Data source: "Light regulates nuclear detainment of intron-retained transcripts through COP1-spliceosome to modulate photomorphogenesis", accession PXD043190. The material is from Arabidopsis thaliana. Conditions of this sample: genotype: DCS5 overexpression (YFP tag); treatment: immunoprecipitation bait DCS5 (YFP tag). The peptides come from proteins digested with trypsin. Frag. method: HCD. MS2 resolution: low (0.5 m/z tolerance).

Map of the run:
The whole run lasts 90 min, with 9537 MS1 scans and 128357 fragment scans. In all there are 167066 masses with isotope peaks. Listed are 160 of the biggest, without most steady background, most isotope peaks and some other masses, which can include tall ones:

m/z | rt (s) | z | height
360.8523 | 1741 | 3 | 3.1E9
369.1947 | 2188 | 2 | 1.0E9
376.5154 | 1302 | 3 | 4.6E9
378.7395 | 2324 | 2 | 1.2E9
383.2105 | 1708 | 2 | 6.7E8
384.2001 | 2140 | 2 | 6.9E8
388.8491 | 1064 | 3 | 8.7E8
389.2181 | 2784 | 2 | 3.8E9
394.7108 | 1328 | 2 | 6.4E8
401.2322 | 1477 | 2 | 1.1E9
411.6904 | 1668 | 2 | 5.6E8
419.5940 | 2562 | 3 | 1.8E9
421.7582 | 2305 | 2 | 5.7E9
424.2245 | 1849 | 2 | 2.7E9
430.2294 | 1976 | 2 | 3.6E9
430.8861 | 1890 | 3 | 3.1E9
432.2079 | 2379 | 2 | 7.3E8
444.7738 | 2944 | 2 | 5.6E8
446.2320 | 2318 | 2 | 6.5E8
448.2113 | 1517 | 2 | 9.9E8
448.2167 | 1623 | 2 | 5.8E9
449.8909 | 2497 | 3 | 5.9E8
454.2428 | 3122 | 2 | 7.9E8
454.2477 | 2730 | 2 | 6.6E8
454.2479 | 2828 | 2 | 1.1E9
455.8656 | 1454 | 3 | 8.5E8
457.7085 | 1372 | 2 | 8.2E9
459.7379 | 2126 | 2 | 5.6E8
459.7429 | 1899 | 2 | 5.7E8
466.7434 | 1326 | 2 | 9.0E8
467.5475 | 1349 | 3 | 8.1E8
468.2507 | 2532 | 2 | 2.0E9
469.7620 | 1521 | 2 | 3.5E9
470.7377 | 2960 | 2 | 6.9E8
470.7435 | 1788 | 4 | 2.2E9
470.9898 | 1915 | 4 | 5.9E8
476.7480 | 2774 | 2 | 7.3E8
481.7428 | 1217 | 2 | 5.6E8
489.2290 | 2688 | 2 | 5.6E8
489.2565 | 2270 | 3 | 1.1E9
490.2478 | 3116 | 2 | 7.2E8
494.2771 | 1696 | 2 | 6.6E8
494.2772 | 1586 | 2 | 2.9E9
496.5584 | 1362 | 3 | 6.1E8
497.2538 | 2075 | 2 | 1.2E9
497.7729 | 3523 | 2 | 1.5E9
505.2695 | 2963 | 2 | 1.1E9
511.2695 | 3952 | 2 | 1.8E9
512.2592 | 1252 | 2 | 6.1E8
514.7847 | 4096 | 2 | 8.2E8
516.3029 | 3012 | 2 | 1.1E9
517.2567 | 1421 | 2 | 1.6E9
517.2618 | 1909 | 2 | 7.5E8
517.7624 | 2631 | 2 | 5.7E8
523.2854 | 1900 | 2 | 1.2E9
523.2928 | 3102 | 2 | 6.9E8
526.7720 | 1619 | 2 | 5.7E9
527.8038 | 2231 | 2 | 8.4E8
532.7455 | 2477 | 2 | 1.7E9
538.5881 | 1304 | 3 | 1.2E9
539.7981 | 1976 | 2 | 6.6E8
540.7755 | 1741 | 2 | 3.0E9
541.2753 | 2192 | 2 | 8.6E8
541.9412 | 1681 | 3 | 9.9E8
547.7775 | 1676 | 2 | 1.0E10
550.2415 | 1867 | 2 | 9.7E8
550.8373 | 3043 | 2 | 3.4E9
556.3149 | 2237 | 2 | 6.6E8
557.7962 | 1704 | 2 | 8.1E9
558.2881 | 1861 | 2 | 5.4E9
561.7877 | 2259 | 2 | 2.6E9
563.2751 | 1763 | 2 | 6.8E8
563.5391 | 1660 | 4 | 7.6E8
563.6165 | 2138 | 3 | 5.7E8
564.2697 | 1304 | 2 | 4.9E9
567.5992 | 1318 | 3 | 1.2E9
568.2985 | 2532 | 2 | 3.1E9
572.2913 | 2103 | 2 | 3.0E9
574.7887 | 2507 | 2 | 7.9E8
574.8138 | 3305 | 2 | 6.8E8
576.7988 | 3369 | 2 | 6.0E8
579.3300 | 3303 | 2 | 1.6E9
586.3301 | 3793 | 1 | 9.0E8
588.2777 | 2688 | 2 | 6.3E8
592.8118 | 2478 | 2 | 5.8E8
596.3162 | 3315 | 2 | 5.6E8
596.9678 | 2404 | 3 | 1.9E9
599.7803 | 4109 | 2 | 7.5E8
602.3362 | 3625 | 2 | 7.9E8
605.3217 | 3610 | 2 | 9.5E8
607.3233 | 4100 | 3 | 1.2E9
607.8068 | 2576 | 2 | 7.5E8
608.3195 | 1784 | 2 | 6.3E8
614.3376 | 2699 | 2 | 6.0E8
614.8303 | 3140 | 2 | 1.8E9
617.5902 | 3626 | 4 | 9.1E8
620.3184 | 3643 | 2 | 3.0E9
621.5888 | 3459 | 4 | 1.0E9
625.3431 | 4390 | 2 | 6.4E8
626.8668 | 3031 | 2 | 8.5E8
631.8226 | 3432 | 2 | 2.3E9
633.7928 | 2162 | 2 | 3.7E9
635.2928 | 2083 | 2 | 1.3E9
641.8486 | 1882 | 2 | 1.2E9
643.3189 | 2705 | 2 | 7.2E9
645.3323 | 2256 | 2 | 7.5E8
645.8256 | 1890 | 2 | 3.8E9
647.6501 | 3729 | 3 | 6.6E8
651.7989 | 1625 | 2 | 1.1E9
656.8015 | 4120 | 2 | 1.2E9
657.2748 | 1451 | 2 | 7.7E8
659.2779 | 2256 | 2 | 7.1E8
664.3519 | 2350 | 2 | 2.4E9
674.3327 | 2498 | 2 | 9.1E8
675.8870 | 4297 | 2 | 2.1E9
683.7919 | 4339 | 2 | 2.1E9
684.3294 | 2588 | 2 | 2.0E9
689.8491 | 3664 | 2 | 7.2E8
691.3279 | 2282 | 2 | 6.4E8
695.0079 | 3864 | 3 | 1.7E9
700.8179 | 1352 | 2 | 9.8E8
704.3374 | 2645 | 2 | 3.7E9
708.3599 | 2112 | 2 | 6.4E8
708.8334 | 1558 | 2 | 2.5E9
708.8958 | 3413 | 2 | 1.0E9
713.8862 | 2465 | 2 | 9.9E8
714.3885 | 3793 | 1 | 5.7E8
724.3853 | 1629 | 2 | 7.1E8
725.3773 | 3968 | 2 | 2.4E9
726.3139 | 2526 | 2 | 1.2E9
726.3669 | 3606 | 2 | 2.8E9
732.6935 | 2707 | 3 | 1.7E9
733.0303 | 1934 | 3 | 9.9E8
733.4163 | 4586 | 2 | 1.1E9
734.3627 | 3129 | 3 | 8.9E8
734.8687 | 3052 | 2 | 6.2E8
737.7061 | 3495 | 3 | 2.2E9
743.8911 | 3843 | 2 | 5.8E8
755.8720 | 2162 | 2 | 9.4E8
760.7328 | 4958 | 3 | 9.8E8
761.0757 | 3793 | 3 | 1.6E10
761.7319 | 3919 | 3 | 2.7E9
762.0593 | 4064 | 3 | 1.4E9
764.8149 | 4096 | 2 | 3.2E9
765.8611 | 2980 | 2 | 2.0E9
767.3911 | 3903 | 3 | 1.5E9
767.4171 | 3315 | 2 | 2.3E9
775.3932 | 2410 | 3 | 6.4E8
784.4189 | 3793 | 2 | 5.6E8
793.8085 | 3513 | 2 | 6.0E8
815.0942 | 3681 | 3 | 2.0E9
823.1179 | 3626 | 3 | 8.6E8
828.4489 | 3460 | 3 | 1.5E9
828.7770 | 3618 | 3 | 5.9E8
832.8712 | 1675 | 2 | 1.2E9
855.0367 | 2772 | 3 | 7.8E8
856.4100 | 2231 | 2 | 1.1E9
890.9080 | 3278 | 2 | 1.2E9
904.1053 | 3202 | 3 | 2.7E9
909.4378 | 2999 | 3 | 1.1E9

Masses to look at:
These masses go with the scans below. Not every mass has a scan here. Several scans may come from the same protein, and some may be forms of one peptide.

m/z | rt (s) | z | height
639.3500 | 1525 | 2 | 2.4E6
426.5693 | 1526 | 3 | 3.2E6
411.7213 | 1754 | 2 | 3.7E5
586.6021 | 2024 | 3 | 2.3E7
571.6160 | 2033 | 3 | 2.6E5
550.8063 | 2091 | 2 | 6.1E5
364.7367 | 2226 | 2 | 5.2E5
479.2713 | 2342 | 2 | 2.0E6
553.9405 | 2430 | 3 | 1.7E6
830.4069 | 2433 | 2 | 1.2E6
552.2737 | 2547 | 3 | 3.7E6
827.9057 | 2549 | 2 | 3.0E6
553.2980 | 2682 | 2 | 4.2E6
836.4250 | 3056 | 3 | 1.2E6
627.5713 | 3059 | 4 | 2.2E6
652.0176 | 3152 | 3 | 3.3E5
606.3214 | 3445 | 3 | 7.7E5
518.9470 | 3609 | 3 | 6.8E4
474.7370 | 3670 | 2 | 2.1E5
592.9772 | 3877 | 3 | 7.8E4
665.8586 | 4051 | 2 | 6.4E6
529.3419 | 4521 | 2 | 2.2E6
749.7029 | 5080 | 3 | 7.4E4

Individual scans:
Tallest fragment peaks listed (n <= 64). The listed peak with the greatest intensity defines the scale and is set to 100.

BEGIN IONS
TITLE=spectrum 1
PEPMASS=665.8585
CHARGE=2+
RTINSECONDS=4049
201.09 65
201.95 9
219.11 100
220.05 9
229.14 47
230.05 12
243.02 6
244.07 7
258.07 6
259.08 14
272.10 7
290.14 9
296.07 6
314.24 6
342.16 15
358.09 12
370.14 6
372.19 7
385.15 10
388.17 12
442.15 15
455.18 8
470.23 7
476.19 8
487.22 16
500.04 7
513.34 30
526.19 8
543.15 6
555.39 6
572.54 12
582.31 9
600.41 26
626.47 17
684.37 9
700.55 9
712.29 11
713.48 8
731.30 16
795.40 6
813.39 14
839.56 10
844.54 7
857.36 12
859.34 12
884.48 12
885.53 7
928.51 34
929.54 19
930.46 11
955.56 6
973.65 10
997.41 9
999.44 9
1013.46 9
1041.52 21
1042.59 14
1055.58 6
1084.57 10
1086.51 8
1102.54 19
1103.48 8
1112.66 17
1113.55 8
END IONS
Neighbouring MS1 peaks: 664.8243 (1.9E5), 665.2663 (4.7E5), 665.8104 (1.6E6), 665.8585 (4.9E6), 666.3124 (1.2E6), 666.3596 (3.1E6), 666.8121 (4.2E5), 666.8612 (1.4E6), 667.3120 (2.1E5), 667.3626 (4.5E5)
Interpreted peaks:
  201.09 a2+
  219.11 y2+
  229.14 b2+
  272.10 y3-H2O+
  290.14 y3+
  358.09 b3+
  487.22 b4+
  582.31 b5-H2O+
  600.41 b5+ or b11++
  731.30 y7+
  844.54 y8+
  857.36 b7+
  928.51 b8+
  929.54 b8+ M+1
  955.56 y9-H2O+
  973.65 y9+
  1041.52 b9+
  1042.59 b9+ M+1
  1084.57 y10-H2O+ or a10+
  1102.54 y10+
  1103.48 y10+ M+1
  1112.66 b10+
  1113.55 b10+ M+1
Suggested sequence: VEEELKEALASL (99%)
From: AT4g32260/F10M6_100 (PDE334, Q42139)

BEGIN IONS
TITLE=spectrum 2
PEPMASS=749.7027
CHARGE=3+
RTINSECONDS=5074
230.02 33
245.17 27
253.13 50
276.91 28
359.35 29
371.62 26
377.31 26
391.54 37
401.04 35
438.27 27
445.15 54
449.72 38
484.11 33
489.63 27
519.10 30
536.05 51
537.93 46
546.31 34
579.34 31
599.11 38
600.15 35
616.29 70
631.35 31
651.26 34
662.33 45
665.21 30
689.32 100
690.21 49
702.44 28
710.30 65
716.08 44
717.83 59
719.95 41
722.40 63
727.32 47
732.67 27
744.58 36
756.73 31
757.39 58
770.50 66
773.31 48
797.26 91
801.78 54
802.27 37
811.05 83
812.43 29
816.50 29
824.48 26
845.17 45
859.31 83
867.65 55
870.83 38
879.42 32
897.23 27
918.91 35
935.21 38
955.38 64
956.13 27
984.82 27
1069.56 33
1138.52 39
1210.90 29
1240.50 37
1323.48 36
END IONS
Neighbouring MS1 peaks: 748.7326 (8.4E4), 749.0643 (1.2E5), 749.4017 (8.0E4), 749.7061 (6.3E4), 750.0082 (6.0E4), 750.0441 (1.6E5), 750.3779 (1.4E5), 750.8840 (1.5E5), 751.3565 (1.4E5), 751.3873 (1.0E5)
Interpreted peaks:
  245.17 y2+
  401.04 y4+
  616.29 b5+
  811.05 b14++
  812.43 y8+
  859.31 b7+
  867.65 b15++
Suggested sequence: ENPM[Oxidation]QNEPTTYNNALLVGLL (30%); something else (70%)
From: Endoglucanase 10 (At1g75680, Q8LCP6), if the peptide is right

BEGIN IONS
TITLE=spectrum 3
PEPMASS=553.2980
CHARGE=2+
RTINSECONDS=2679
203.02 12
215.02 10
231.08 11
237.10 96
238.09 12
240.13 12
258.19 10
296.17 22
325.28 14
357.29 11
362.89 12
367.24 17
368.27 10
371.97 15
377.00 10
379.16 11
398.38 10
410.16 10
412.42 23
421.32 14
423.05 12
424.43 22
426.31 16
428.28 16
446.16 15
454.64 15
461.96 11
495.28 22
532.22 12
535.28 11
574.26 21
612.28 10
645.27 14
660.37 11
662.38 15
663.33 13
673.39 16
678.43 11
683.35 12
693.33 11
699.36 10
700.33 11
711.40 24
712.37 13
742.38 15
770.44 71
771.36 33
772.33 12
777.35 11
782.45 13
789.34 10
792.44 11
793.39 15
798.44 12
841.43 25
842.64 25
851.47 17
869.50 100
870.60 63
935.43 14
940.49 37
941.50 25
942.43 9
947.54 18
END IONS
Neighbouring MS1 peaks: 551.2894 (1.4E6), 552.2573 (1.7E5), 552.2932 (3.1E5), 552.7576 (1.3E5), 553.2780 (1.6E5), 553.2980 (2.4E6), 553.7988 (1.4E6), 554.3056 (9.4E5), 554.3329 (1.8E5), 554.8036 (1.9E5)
Interpreted peaks:
  237.10 y2+
  446.16 b5+
  532.22 y5+
  574.26 b6+
  660.37 y6+
  770.44 b8+
  771.36 b8+ M+1
  789.34 y7+
  851.47 b9-H2O+
  869.50 b9+
  870.60 b9+ M+1
  940.49 b10+
  941.50 b10+ M+1
  947.54 y9+
Suggested sequence: ASGTEKPVVAF (99%)
From: Succinate--CoA ligase [ADP-forming] subunit alpha-1, mitochondrial (At5g08300, P68209)

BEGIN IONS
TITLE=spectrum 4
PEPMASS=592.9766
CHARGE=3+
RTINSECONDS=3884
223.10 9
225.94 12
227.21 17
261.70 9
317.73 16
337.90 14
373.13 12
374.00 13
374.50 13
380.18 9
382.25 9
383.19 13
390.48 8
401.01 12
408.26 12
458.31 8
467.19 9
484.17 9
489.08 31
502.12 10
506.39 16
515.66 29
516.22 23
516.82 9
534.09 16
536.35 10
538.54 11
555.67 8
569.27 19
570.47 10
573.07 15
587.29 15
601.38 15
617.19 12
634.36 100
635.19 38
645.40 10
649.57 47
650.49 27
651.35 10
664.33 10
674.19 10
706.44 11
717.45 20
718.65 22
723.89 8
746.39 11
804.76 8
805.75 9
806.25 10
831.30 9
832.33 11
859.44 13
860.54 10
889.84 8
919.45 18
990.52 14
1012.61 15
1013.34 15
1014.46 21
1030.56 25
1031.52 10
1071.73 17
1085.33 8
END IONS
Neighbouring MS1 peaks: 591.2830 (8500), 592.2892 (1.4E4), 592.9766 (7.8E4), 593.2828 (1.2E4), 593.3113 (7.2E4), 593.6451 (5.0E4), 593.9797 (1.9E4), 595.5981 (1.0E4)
Interpreted peaks:
  373.13 b3+
  408.26 y3+
  516.22 y9++ or b9++
  536.35 b4+
  587.29 parent-H2O+++
  634.36 y5+
  635.19 y5+ M+1
  649.57 b5+
  746.39 b6+
  859.44 b7+
  1030.56 b9+
Suggested sequence: DKEYLPLNGLPEFNK (99%)
From: Aspartate aminotransferase, cytoplasmic isozyme 2 (ASP4, P46646)

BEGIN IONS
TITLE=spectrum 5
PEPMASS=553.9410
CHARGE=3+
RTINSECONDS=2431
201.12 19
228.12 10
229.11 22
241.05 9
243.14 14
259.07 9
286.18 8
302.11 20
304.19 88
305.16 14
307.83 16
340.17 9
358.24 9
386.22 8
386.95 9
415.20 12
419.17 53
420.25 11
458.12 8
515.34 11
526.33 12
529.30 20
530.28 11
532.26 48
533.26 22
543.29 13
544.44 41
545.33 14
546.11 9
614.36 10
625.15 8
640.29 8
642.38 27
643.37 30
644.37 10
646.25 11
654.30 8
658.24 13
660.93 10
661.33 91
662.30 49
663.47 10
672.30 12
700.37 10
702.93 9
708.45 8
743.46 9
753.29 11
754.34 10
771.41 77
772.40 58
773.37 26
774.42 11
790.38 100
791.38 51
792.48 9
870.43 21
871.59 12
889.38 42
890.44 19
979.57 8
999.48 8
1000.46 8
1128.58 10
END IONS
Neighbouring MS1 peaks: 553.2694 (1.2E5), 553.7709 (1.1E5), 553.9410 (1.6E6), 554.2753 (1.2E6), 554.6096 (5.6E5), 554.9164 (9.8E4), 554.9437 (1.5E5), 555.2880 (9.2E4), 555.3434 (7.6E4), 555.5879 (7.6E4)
Interpreted peaks:
  228.12 b2+
  286.18 y2-H2O+
  304.19 y2+
  386.22 b7++
  419.17 y3+
  420.25 y3+ M+1
  529.30 b5+
  532.26 y4+
  533.26 y4+ M+1
  614.36 a6+
  642.38 b6+
  643.37 y5-H2O+
  644.37 y5-H2O+ M+1
  661.33 y5+
  662.30 y5+ M+1
  743.46 b13++
  771.41 b7+
  790.38 y6+
  791.38 y6+ M+1
  870.43 b8+
  871.59 b8+ M+1
  889.38 y7+
  890.44 y7+ M+1
  999.48 b9+
  1000.46 y8-H2O+
  1128.58 b10+
Suggested sequence: VKDGEIEVEEIDER (99%)
From: Dehydrodolichyl diphosphate synthase 2 (At5g58770, Q56Y11)

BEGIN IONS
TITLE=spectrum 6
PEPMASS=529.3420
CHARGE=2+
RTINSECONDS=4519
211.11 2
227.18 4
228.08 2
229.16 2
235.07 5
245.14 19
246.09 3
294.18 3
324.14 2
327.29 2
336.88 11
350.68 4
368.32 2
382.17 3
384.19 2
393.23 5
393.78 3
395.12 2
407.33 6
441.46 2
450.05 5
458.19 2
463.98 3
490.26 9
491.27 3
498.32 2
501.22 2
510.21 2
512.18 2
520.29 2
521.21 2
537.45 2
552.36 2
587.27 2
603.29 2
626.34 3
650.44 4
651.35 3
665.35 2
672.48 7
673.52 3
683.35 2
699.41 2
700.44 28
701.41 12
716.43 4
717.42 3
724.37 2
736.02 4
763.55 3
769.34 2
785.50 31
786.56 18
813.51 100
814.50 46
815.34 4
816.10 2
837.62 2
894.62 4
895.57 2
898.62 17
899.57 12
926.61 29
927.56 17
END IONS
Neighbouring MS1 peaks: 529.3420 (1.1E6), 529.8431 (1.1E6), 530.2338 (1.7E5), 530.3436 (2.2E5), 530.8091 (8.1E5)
Interpreted peaks:
  227.18 y2-H2O+
  245.14 y2+
  490.26 b4+
  491.27 b4+ M+1
  683.35 b6-NH3+
  700.44 b6+
  701.41 b6+ M+1
  785.50 a7+
  813.51 b7+
  814.50 b7+ M+1
  837.62 y7+
  894.62 y8+
  895.57 y8+ M+1
  898.62 a8+
  926.61 b8+
  927.56 b8+ M+1
Suggested sequence: YGLRPILLL (99%)
From: Elongation factor family protein (EMB2785, F4IPW5)

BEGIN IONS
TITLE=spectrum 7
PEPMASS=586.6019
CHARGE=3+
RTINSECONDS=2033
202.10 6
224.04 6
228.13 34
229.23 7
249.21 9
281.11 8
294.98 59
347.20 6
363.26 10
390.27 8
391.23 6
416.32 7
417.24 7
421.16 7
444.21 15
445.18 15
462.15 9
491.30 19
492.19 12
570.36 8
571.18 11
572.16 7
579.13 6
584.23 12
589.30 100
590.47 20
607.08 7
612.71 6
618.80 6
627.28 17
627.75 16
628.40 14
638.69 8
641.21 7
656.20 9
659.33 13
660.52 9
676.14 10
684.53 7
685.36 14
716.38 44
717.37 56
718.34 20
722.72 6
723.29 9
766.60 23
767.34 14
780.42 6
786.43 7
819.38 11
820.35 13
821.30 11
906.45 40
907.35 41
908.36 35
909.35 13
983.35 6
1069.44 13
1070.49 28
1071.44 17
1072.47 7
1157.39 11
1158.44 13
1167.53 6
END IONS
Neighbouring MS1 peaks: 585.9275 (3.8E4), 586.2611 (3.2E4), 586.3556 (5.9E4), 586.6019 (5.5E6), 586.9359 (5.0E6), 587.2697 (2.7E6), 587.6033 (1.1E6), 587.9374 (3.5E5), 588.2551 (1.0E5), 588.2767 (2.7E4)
Interpreted peaks: nothing assigned
Suggested sequence: unassigned

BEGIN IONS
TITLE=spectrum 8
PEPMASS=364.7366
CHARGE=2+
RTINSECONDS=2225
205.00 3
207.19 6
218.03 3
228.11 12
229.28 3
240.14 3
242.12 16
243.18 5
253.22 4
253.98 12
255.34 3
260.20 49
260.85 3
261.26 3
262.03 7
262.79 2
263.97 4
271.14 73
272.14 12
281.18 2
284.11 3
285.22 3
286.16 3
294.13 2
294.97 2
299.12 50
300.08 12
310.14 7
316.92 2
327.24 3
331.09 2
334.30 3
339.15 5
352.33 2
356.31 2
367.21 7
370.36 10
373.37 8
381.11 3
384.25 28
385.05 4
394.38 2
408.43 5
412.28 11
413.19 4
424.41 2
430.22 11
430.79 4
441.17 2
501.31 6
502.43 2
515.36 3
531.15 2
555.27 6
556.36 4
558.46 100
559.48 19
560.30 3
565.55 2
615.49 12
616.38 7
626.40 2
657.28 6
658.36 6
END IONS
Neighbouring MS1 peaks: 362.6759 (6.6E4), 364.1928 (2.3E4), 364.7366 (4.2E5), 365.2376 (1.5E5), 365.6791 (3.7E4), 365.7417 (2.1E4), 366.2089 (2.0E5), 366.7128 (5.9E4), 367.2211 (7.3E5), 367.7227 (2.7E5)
Interpreted peaks:
  228.11 b3+
  242.12 y2-H2O+
  260.20 y2+
  281.18 b4-H2O+
  299.12 b4+
  373.37 y3+
  412.28 y4-H2O+
  430.22 y4+
  501.31 y5+
  502.43 y5+ M+1
  558.46 y6+
  559.48 y6+ M+1
Suggested sequence: AVGAGLLK (98%)
From: Photosystem I assembly factor PSA3, chloroplastic (PSA3, Q9M3C6)

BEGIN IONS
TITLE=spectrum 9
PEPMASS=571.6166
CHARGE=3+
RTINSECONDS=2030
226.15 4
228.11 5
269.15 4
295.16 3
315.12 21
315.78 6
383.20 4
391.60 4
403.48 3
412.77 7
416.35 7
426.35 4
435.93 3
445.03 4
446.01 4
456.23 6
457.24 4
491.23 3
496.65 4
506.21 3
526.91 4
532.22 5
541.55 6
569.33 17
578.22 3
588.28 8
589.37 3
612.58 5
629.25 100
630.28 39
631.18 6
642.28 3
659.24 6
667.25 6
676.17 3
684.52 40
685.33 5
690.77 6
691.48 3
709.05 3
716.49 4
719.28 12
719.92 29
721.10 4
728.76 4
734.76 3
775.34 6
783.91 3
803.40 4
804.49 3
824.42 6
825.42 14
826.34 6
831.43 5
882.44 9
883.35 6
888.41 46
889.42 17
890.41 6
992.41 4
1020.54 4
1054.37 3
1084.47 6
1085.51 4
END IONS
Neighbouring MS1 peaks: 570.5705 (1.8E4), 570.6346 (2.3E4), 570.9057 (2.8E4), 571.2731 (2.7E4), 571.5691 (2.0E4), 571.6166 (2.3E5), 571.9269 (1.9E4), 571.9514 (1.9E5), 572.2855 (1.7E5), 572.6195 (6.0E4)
Interpreted peaks:
  228.11 b2+
  315.12 y6++
  456.23 b4+
  532.22 y5+
  569.33 b5+
  629.25 y6+
  630.28 y6+ M+1
  684.52 b6+
  685.33 b6+ M+1
  825.42 y8+
  826.34 y8+ M+1
  831.43 b7+
  882.44 y9+
  883.35 y9+ M+1
  888.41 b8+
  889.42 b8+ M+1
  1084.47 b10+
  1085.51 b10+ M+1
Suggested sequence: RAEVIDM[Oxidation]GPVPGNEGR (99%)
From: Elongation factor family protein (EMB2785, F4IPW5)

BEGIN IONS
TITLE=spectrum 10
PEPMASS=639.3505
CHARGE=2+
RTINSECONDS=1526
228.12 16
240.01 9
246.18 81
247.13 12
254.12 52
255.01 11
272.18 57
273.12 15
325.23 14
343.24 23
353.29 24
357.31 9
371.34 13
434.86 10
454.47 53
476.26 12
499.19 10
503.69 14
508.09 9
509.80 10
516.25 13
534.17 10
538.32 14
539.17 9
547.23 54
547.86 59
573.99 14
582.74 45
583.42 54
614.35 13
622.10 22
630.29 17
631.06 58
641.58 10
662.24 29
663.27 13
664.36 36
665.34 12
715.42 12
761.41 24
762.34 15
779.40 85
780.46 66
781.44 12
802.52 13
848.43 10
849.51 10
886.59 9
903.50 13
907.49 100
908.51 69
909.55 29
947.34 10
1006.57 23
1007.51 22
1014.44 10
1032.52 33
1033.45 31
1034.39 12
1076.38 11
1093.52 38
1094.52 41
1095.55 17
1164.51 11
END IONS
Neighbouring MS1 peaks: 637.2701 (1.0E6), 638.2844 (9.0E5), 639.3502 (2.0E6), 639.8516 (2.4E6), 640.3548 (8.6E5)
Interpreted peaks:
  228.12 y2-H2O+
  246.18 y2+
  254.12 b3-H2O+
  272.18 b3+
  343.24 a4+
  353.29 b4-H2O+
  371.34 b4+
  454.47 y8++
  476.26 y4+
  499.19 b5+
  547.23 y10++
  582.74 y11++
  614.35 b6+
  630.29 parent-H2O++
  664.36 y6+
  665.34 y6+ M+1
  715.42 b7+
  761.41 y7-H2O+
  779.40 y7+
  802.52 b8+
  903.50 b9+
  907.49 y8+
  908.51 y8+ M+1
  1006.57 y9+
  1014.44 b10-H2O+
  1032.52 b10+
  1093.52 y10+
  1164.51 y11+
Suggested sequence: LASVKDTSTEVK (99%)
From: AT4g32260/F10M6_100 (PDE334, Q42139)

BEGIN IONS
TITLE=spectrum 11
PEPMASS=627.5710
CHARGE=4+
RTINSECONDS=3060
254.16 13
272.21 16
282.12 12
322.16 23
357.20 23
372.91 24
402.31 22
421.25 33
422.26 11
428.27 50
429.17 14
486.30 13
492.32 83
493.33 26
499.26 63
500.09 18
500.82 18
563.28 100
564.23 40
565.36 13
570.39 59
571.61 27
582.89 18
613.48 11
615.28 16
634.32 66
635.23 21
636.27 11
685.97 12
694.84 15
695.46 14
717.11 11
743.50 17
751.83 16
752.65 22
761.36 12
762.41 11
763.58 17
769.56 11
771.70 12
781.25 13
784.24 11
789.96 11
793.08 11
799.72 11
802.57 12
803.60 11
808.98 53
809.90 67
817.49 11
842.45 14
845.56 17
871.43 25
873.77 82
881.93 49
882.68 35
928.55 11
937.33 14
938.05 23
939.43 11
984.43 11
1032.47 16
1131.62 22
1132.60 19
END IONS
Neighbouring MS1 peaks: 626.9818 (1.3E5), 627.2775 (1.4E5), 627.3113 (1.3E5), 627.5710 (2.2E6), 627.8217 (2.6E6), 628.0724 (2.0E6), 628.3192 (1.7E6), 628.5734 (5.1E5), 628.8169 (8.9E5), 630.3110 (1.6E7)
Compared with scan 10, the neutral mass is about 1229.57 Da heavier. The peaks in common include scan 10's b3+, b5+ and b10+.
Interpreted peaks:
  254.16 b3-H2O+
  272.21 b3+
  282.12 y5++
  322.16 y2+
  421.25 y3+
  422.26 y3+ M+1
  492.32 y4+
  493.33 y4+ M+1
  499.26 b5+
  500.09 b5+ M+1
  563.28 y5+
  564.23 y5+ M+1
  634.32 y6+
  635.23 y6+ M+1
  685.97 b13-H2O++
  694.84 b13++
  762.41 y7+
  808.98 b15++
  873.77 b16++
  928.55 b17-H2O++
  1032.47 b10+
  1131.62 b11+
  1132.60 b11+ M+1
Suggested sequence: LASVKDTSTEVKELDEQAAAVM[Oxidation]R (99%)
From: AT4g32260/F10M6_100 (PDE334, Q42139)

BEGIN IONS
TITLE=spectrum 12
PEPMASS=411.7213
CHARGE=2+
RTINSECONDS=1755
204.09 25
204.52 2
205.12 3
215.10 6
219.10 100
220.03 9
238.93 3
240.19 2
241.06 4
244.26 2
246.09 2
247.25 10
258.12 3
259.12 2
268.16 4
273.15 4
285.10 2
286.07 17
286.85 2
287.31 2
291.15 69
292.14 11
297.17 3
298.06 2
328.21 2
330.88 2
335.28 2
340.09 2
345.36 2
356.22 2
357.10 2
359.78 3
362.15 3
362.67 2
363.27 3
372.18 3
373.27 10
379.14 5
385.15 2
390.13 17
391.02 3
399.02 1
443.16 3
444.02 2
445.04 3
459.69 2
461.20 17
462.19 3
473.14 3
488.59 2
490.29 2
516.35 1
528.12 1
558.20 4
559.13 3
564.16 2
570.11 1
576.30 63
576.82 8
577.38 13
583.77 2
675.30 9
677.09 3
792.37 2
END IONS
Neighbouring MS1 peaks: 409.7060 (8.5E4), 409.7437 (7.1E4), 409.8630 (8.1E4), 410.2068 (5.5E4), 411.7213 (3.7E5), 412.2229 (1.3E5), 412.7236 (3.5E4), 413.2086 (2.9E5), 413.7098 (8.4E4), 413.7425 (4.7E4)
Interpreted peaks:
  204.09 y2+
  219.10 a2+
  247.25 b2+
  273.15 y3-H2O+
  291.15 y3+
  362.15 b3+
  372.18 y4-H2O+
  373.27 y4-NH3+
  390.13 y4+
  391.02 y4+ M+1
  443.16 y5-H2O+
  461.20 y5+
  462.19 y5+ M+1
  558.20 y6-H2O+
  576.30 y6+
  675.30 y7+
Suggested sequence: FVDAVSGK (99%)
From: Aldehyde dehydrogenase family 2 member B7, mitochondrial (ALDH2B7, Q8S528)

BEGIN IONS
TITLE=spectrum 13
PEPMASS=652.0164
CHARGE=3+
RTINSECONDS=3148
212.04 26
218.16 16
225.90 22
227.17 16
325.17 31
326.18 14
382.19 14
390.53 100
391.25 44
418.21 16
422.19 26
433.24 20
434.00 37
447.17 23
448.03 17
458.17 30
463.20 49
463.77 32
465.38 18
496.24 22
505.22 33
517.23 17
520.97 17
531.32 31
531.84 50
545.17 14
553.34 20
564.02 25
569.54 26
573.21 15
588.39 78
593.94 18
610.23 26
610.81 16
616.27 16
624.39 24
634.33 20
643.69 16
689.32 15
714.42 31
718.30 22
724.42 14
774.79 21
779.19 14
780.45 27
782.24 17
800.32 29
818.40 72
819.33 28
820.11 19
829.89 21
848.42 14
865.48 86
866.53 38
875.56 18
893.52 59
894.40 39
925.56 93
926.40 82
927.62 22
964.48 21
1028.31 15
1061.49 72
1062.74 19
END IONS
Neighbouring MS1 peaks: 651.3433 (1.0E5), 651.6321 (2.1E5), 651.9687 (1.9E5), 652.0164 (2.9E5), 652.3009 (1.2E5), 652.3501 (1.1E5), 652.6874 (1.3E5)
Interpreted peaks:
  218.16 y2+
  418.21 y4+
  433.24 y8++
  517.23 y5+
  531.32 y10++
  610.23 b6+
  616.27 y12++
  718.30 y7+
  780.45 b8+
  848.42 y8-NH3+
  865.48 y8+
  866.53 y8+ M+1
  893.52 b9+
  894.40 b9+ M+1
  964.48 y9+
  1061.49 y10+
Suggested sequence: KGGTEHLGLPVFNSVAEAK (99%)
From: Succinate--CoA ligase [ADP-forming] subunit alpha-1, mitochondrial (At5g08300, P68209)

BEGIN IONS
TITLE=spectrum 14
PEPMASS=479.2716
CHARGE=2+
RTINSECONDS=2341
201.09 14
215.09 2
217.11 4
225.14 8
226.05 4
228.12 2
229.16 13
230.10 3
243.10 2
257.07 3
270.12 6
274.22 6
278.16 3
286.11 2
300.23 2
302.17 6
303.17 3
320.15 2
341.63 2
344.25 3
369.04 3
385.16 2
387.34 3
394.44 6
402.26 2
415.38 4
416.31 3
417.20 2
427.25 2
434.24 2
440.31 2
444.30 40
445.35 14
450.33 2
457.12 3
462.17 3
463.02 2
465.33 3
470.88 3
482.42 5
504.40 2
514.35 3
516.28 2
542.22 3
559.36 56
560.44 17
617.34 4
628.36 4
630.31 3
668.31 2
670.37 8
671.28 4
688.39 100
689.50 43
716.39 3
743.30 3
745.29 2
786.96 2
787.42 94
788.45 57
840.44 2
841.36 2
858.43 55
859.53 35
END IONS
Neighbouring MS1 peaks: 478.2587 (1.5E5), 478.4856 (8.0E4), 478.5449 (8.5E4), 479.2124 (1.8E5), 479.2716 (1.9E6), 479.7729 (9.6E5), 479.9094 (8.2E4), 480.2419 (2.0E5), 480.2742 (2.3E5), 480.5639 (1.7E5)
Interpreted peaks:
  270.12 b3+
  274.22 y2+
  387.34 y3+
  427.25 y4-NH3+
  444.30 y4+
  445.35 y4+ M+1
  514.35 b5+
  559.36 y5+
  560.44 y5+ M+1
  670.37 y6-H2O+
  688.39 y6+
  689.50 y6+ M+1
  787.42 y7+
  788.45 y7+ M+1
  840.44 y8-H2O+
  858.43 y8+
  859.53 y8+ M+1
Suggested sequence: VAVEDGLVR (99%)
From: Protein MANNAN SYNTHESIS-RELATED 2 (MSR2, Q0WPA5)

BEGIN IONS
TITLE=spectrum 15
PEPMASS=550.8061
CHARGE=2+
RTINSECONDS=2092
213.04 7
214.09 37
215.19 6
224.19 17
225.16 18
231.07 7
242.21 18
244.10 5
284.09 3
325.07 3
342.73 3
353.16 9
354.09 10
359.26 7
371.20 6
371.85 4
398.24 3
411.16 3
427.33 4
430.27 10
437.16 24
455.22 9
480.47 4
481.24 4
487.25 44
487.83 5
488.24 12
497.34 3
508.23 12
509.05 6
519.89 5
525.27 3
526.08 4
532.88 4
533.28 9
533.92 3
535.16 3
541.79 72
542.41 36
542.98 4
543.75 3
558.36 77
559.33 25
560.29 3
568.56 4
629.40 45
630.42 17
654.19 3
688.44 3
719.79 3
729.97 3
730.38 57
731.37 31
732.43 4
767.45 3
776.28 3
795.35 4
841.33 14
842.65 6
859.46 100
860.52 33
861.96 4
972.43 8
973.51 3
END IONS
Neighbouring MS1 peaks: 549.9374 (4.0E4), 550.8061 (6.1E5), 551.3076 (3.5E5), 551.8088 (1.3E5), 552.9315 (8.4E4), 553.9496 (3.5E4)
Interpreted peaks:
  214.09 a2+
  224.19 b2-H2O+
  225.16 b2-NH3+
  242.21 b2+
  244.10 y5++
  353.16 b3-H2O+
  354.09 b3-NH3+
  359.26 y3+
  371.20 b3+
  430.27 y4+
  455.22 b4-NH3+
  487.25 y5+
  525.27 b5-H2O+
  541.79 parent-H2O++
  558.36 y6+
  559.33 y6+ M+1
  629.40 y7+
  630.42 y7+ M+1
  730.38 y8+
  731.37 y8+ M+1
  795.35 b9-H2O+
  859.46 y9+
  860.52 y9+ M+1
Suggested sequence: QLETAAGAAIR (99%)
From: UTP--glucose-1-phosphate uridylyltransferase 2 (UGP2, Q9M9P3) (or a close relative)

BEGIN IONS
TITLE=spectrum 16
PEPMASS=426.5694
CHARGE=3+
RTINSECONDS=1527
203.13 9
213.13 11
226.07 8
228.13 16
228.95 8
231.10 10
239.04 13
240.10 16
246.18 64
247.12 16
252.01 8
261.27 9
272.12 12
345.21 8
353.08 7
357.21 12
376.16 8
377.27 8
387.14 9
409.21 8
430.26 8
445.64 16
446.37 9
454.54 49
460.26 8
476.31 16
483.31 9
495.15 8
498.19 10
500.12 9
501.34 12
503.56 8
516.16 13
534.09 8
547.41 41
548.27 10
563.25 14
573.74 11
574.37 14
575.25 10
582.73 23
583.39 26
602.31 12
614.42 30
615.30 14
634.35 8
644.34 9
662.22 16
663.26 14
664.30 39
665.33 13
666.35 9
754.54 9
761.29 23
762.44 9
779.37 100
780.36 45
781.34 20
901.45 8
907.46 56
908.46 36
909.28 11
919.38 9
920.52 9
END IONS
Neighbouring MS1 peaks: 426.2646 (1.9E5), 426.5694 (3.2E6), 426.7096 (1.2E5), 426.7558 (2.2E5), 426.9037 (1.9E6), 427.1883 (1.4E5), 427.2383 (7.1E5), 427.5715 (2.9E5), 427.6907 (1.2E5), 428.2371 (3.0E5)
The same neutral mass as scan 10, in a different charge state and at about the same time. Recurring here: that scan's y2+, y4+, y6+, y7+, y8+, y8++, y10++ and y11++.
Interpreted peaks:
  228.13 y2-H2O+
  246.18 y2+
  272.12 b3+
  353.08 b4-H2O+
  357.21 y3-H2O+
  454.54 y8++
  476.31 y4+
  547.41 y10++
  563.25 y5+
  582.73 y11++
  614.42 b6+
  615.30 b6+ M+1
  664.30 y6+
  665.33 y6+ M+1
  779.37 y7+
  780.36 y7+ M+1
  907.46 y8+
  908.46 y8+ M+1
Suggested sequence: LASVKDTSTEVK (99%)
From: AT4g32260/F10M6_100 (PDE334, Q42139)

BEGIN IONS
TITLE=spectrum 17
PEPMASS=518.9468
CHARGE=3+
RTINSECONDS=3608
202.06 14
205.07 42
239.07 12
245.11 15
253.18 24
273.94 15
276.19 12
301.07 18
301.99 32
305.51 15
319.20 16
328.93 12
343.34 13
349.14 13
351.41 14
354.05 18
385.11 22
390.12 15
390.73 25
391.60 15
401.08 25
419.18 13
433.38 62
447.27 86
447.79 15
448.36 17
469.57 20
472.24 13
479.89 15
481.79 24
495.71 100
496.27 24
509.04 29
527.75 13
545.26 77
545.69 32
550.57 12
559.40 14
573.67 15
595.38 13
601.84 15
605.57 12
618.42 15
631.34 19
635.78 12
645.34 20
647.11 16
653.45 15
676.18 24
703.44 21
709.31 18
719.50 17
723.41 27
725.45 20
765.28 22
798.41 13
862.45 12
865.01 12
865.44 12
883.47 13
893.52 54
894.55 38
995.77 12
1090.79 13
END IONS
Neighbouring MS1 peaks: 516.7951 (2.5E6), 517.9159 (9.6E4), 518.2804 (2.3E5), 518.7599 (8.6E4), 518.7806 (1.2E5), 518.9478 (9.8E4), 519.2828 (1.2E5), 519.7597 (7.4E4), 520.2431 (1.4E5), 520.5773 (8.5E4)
Interpreted peaks:
  205.07 y2+
  319.20 y3+
  390.73 b8++
  447.27 b9++
  495.71 b10++
  545.26 b11++
  645.34 y6-NH3+
  676.18 b13++
  719.50 b14++
  723.41 b7+
  893.52 b9+
  894.55 b9+ M+1
Suggested sequence: KGGTEHLGLPVFNSV (99%)
From: Succinate--CoA ligase [ADP-forming] subunit alpha-1, mitochondrial (At5g08300, P68209)

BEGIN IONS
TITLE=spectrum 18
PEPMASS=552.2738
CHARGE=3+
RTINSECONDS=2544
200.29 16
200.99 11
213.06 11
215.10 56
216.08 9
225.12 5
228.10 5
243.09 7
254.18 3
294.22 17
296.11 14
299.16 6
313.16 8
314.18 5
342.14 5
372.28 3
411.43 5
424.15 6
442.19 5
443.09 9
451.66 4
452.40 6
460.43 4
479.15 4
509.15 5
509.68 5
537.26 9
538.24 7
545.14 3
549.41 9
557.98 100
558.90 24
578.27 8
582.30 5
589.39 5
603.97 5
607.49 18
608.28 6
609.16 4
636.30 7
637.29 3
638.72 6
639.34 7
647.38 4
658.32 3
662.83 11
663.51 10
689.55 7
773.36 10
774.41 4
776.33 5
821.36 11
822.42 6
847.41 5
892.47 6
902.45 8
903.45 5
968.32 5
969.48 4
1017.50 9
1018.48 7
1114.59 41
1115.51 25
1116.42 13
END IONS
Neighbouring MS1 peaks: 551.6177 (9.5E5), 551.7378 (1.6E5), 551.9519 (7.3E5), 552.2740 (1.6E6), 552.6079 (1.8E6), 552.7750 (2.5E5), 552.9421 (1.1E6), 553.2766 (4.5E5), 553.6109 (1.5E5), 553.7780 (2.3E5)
Interpreted peaks:
  215.10 a2+
  225.12 b2-H2O+
  243.09 b2+
  294.22 y2+
  451.66 y7++
  537.26 y4+
  557.98 y9++
  607.49 y10++
  636.30 y5+
  637.29 y5+ M+1
  773.36 y6+
  774.41 y6+ M+1
  902.45 y7+
  903.45 y7+ M+1
  1017.50 y8+
  1018.48 y8+ M+1
  1114.59 y9+
  1115.51 y9+ M+1
Suggested sequence: EIAQVPDEHVNEFK (99%)
From: UTP--glucose-1-phosphate uridylyltransferase 2 (UGP2, Q9M9P3) (or a close relative)

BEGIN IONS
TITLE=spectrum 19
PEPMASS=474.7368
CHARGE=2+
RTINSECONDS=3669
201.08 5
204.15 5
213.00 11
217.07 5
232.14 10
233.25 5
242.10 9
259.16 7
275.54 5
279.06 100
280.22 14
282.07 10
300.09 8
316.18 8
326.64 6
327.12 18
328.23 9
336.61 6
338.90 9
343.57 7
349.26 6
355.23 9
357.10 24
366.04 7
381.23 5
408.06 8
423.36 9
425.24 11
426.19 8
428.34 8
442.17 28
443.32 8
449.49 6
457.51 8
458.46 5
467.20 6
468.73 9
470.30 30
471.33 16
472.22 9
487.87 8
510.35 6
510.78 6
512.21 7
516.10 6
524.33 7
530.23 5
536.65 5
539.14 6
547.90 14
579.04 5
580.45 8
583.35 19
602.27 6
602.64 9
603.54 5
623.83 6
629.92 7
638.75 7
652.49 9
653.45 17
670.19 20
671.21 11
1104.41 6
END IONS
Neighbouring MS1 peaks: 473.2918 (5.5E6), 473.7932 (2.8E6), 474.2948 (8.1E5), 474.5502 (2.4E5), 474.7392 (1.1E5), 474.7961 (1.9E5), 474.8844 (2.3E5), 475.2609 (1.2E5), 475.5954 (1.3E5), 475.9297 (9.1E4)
Interpreted peaks:
  213.00 b2+
  279.06 y2+
  282.07 b3-H2O+
  300.09 b3+
  357.10 b4+
  366.04 y3+
  442.17 a5+
  470.30 b5+
  583.35 b6+
  670.19 b7+
  671.21 b7+ M+1
Suggested sequence: DPSGILSPY (99%)
From: Cinnamyl alcohol dehydrogenase 5 (CAD5, O49482)

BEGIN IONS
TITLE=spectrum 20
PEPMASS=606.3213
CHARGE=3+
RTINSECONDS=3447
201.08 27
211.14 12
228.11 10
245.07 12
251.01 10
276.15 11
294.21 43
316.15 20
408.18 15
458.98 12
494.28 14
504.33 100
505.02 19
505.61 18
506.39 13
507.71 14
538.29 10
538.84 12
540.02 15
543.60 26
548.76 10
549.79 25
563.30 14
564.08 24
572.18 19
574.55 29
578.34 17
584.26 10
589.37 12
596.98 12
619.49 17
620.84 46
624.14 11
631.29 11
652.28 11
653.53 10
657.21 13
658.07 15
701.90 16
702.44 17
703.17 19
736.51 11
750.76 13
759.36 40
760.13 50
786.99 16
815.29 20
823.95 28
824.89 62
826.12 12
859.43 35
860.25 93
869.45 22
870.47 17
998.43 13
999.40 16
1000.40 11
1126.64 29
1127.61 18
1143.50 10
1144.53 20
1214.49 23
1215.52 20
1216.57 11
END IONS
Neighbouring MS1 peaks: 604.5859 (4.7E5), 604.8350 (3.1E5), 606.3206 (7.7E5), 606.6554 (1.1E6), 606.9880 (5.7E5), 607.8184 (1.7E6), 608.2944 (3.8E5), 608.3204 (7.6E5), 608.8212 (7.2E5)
Interpreted peaks:
  276.15 y2-H2O+
  294.21 y2+
  504.33 y4+
  543.60 b9++
  549.79 y13+++
  564.08 y9++
  578.34 b5+
  619.49 y5+
  620.84 y10++
  657.21 b11++
  701.90 y11++
  759.36 y12++
  823.95 y13++
  859.43 y14++
  869.45 y7+
  998.43 y8+
  1126.64 y9+
  1127.61 y9+ M+1
Suggested sequence: VAEDYIKEHIDPIFK (99%)
From: Protein MANNAN SYNTHESIS-RELATED 2 (MSR2, Q0WPA5)

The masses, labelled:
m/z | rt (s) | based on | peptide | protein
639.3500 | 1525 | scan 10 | LASVKDTSTEVK | PDE334
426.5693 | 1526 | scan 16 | LASVKDTSTEVK | PDE334
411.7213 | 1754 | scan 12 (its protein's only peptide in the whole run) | FVDAVSGK | ALDH2B7 (rests on one peptide)
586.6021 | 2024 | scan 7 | not assigned | -
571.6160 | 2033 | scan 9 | RAEVIDM[Oxidation]GPVPGNEGR | Elongation factor family protein (F4IPW5)
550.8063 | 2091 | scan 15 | QLETAAGAAIR | UGP2 (or a close relative)
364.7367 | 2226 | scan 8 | AVGAGLLK | PSA3
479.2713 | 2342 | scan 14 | VAVEDGLVR | MSR2
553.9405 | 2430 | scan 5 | VKDGEIEVEEIDER | At5g58770
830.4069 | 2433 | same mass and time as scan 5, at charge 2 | VKDGEIEVEEIDER | At5g58770
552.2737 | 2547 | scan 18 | EIAQVPDEHVNEFK | UGP2 (or a close relative)
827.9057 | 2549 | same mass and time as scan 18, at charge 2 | EIAQVPDEHVNEFK | UGP2 (or a close relative)
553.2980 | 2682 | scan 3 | ASGTEKPVVAF | At5g08300
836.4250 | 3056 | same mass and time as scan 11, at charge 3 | LASVKDTSTEVKELDEQAAAVM[Oxidation]R | PDE334
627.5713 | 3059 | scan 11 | LASVKDTSTEVKELDEQAAAVM[Oxidation]R | PDE334
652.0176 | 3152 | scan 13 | KGGTEHLGLPVFNSVAEAK | At5g08300
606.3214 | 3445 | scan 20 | VAEDYIKEHIDPIFK | MSR2
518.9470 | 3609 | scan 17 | KGGTEHLGLPVFNSV | At5g08300
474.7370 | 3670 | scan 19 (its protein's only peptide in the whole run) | DPSGILSPY | CAD5 (rests on one peptide)
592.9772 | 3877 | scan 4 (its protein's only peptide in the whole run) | DKEYLPLNGLPEFNK | ASP4 (rests on one peptide)
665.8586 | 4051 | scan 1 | VEEELKEALASL | PDE334
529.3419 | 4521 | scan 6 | YGLRPILLL | Elongation factor family protein (F4IPW5)
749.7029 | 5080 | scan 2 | ENPM[Oxidation]QNEPTTYNNALLVGLL (only a guess) | At1g75680, if the peptide is right

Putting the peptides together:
- Scans 1, 10, 11 and 16: 3 peptides of AT4g32260/F10M6_100 (PDE334, Q42139). These scans cover residues 125-147 and 179-190 of its 219 residues.
- Scans 3, 13 and 17: 3 peptides of Succinate--CoA ligase [ADP-forming] subunit alpha-1, mitochondrial (At5g08300, P68209). These scans cover residues 92-110 and 274-284 of its 347 residues.
- Scans 6 and 9: 2 peptides of Elongation factor family protein (EMB2785, F4IPW5). These scans cover residues 173-181 and 487-502 of its 671 residues.
- Scans 14 and 20: 2 peptides of Protein MANNAN SYNTHESIS-RELATED 2 (MSR2, Q0WPA5). These scans cover residues 51-59 and 181-195 of its 423 residues.
- Scans 15 and 18: 2 peptides of UTP--glucose-1-phosphate uridylyltransferase 2 (UGP2, Q9M9P3). These scans cover residues 271-284 and 331-341 of its 469 residues. Each could also come from a close relative.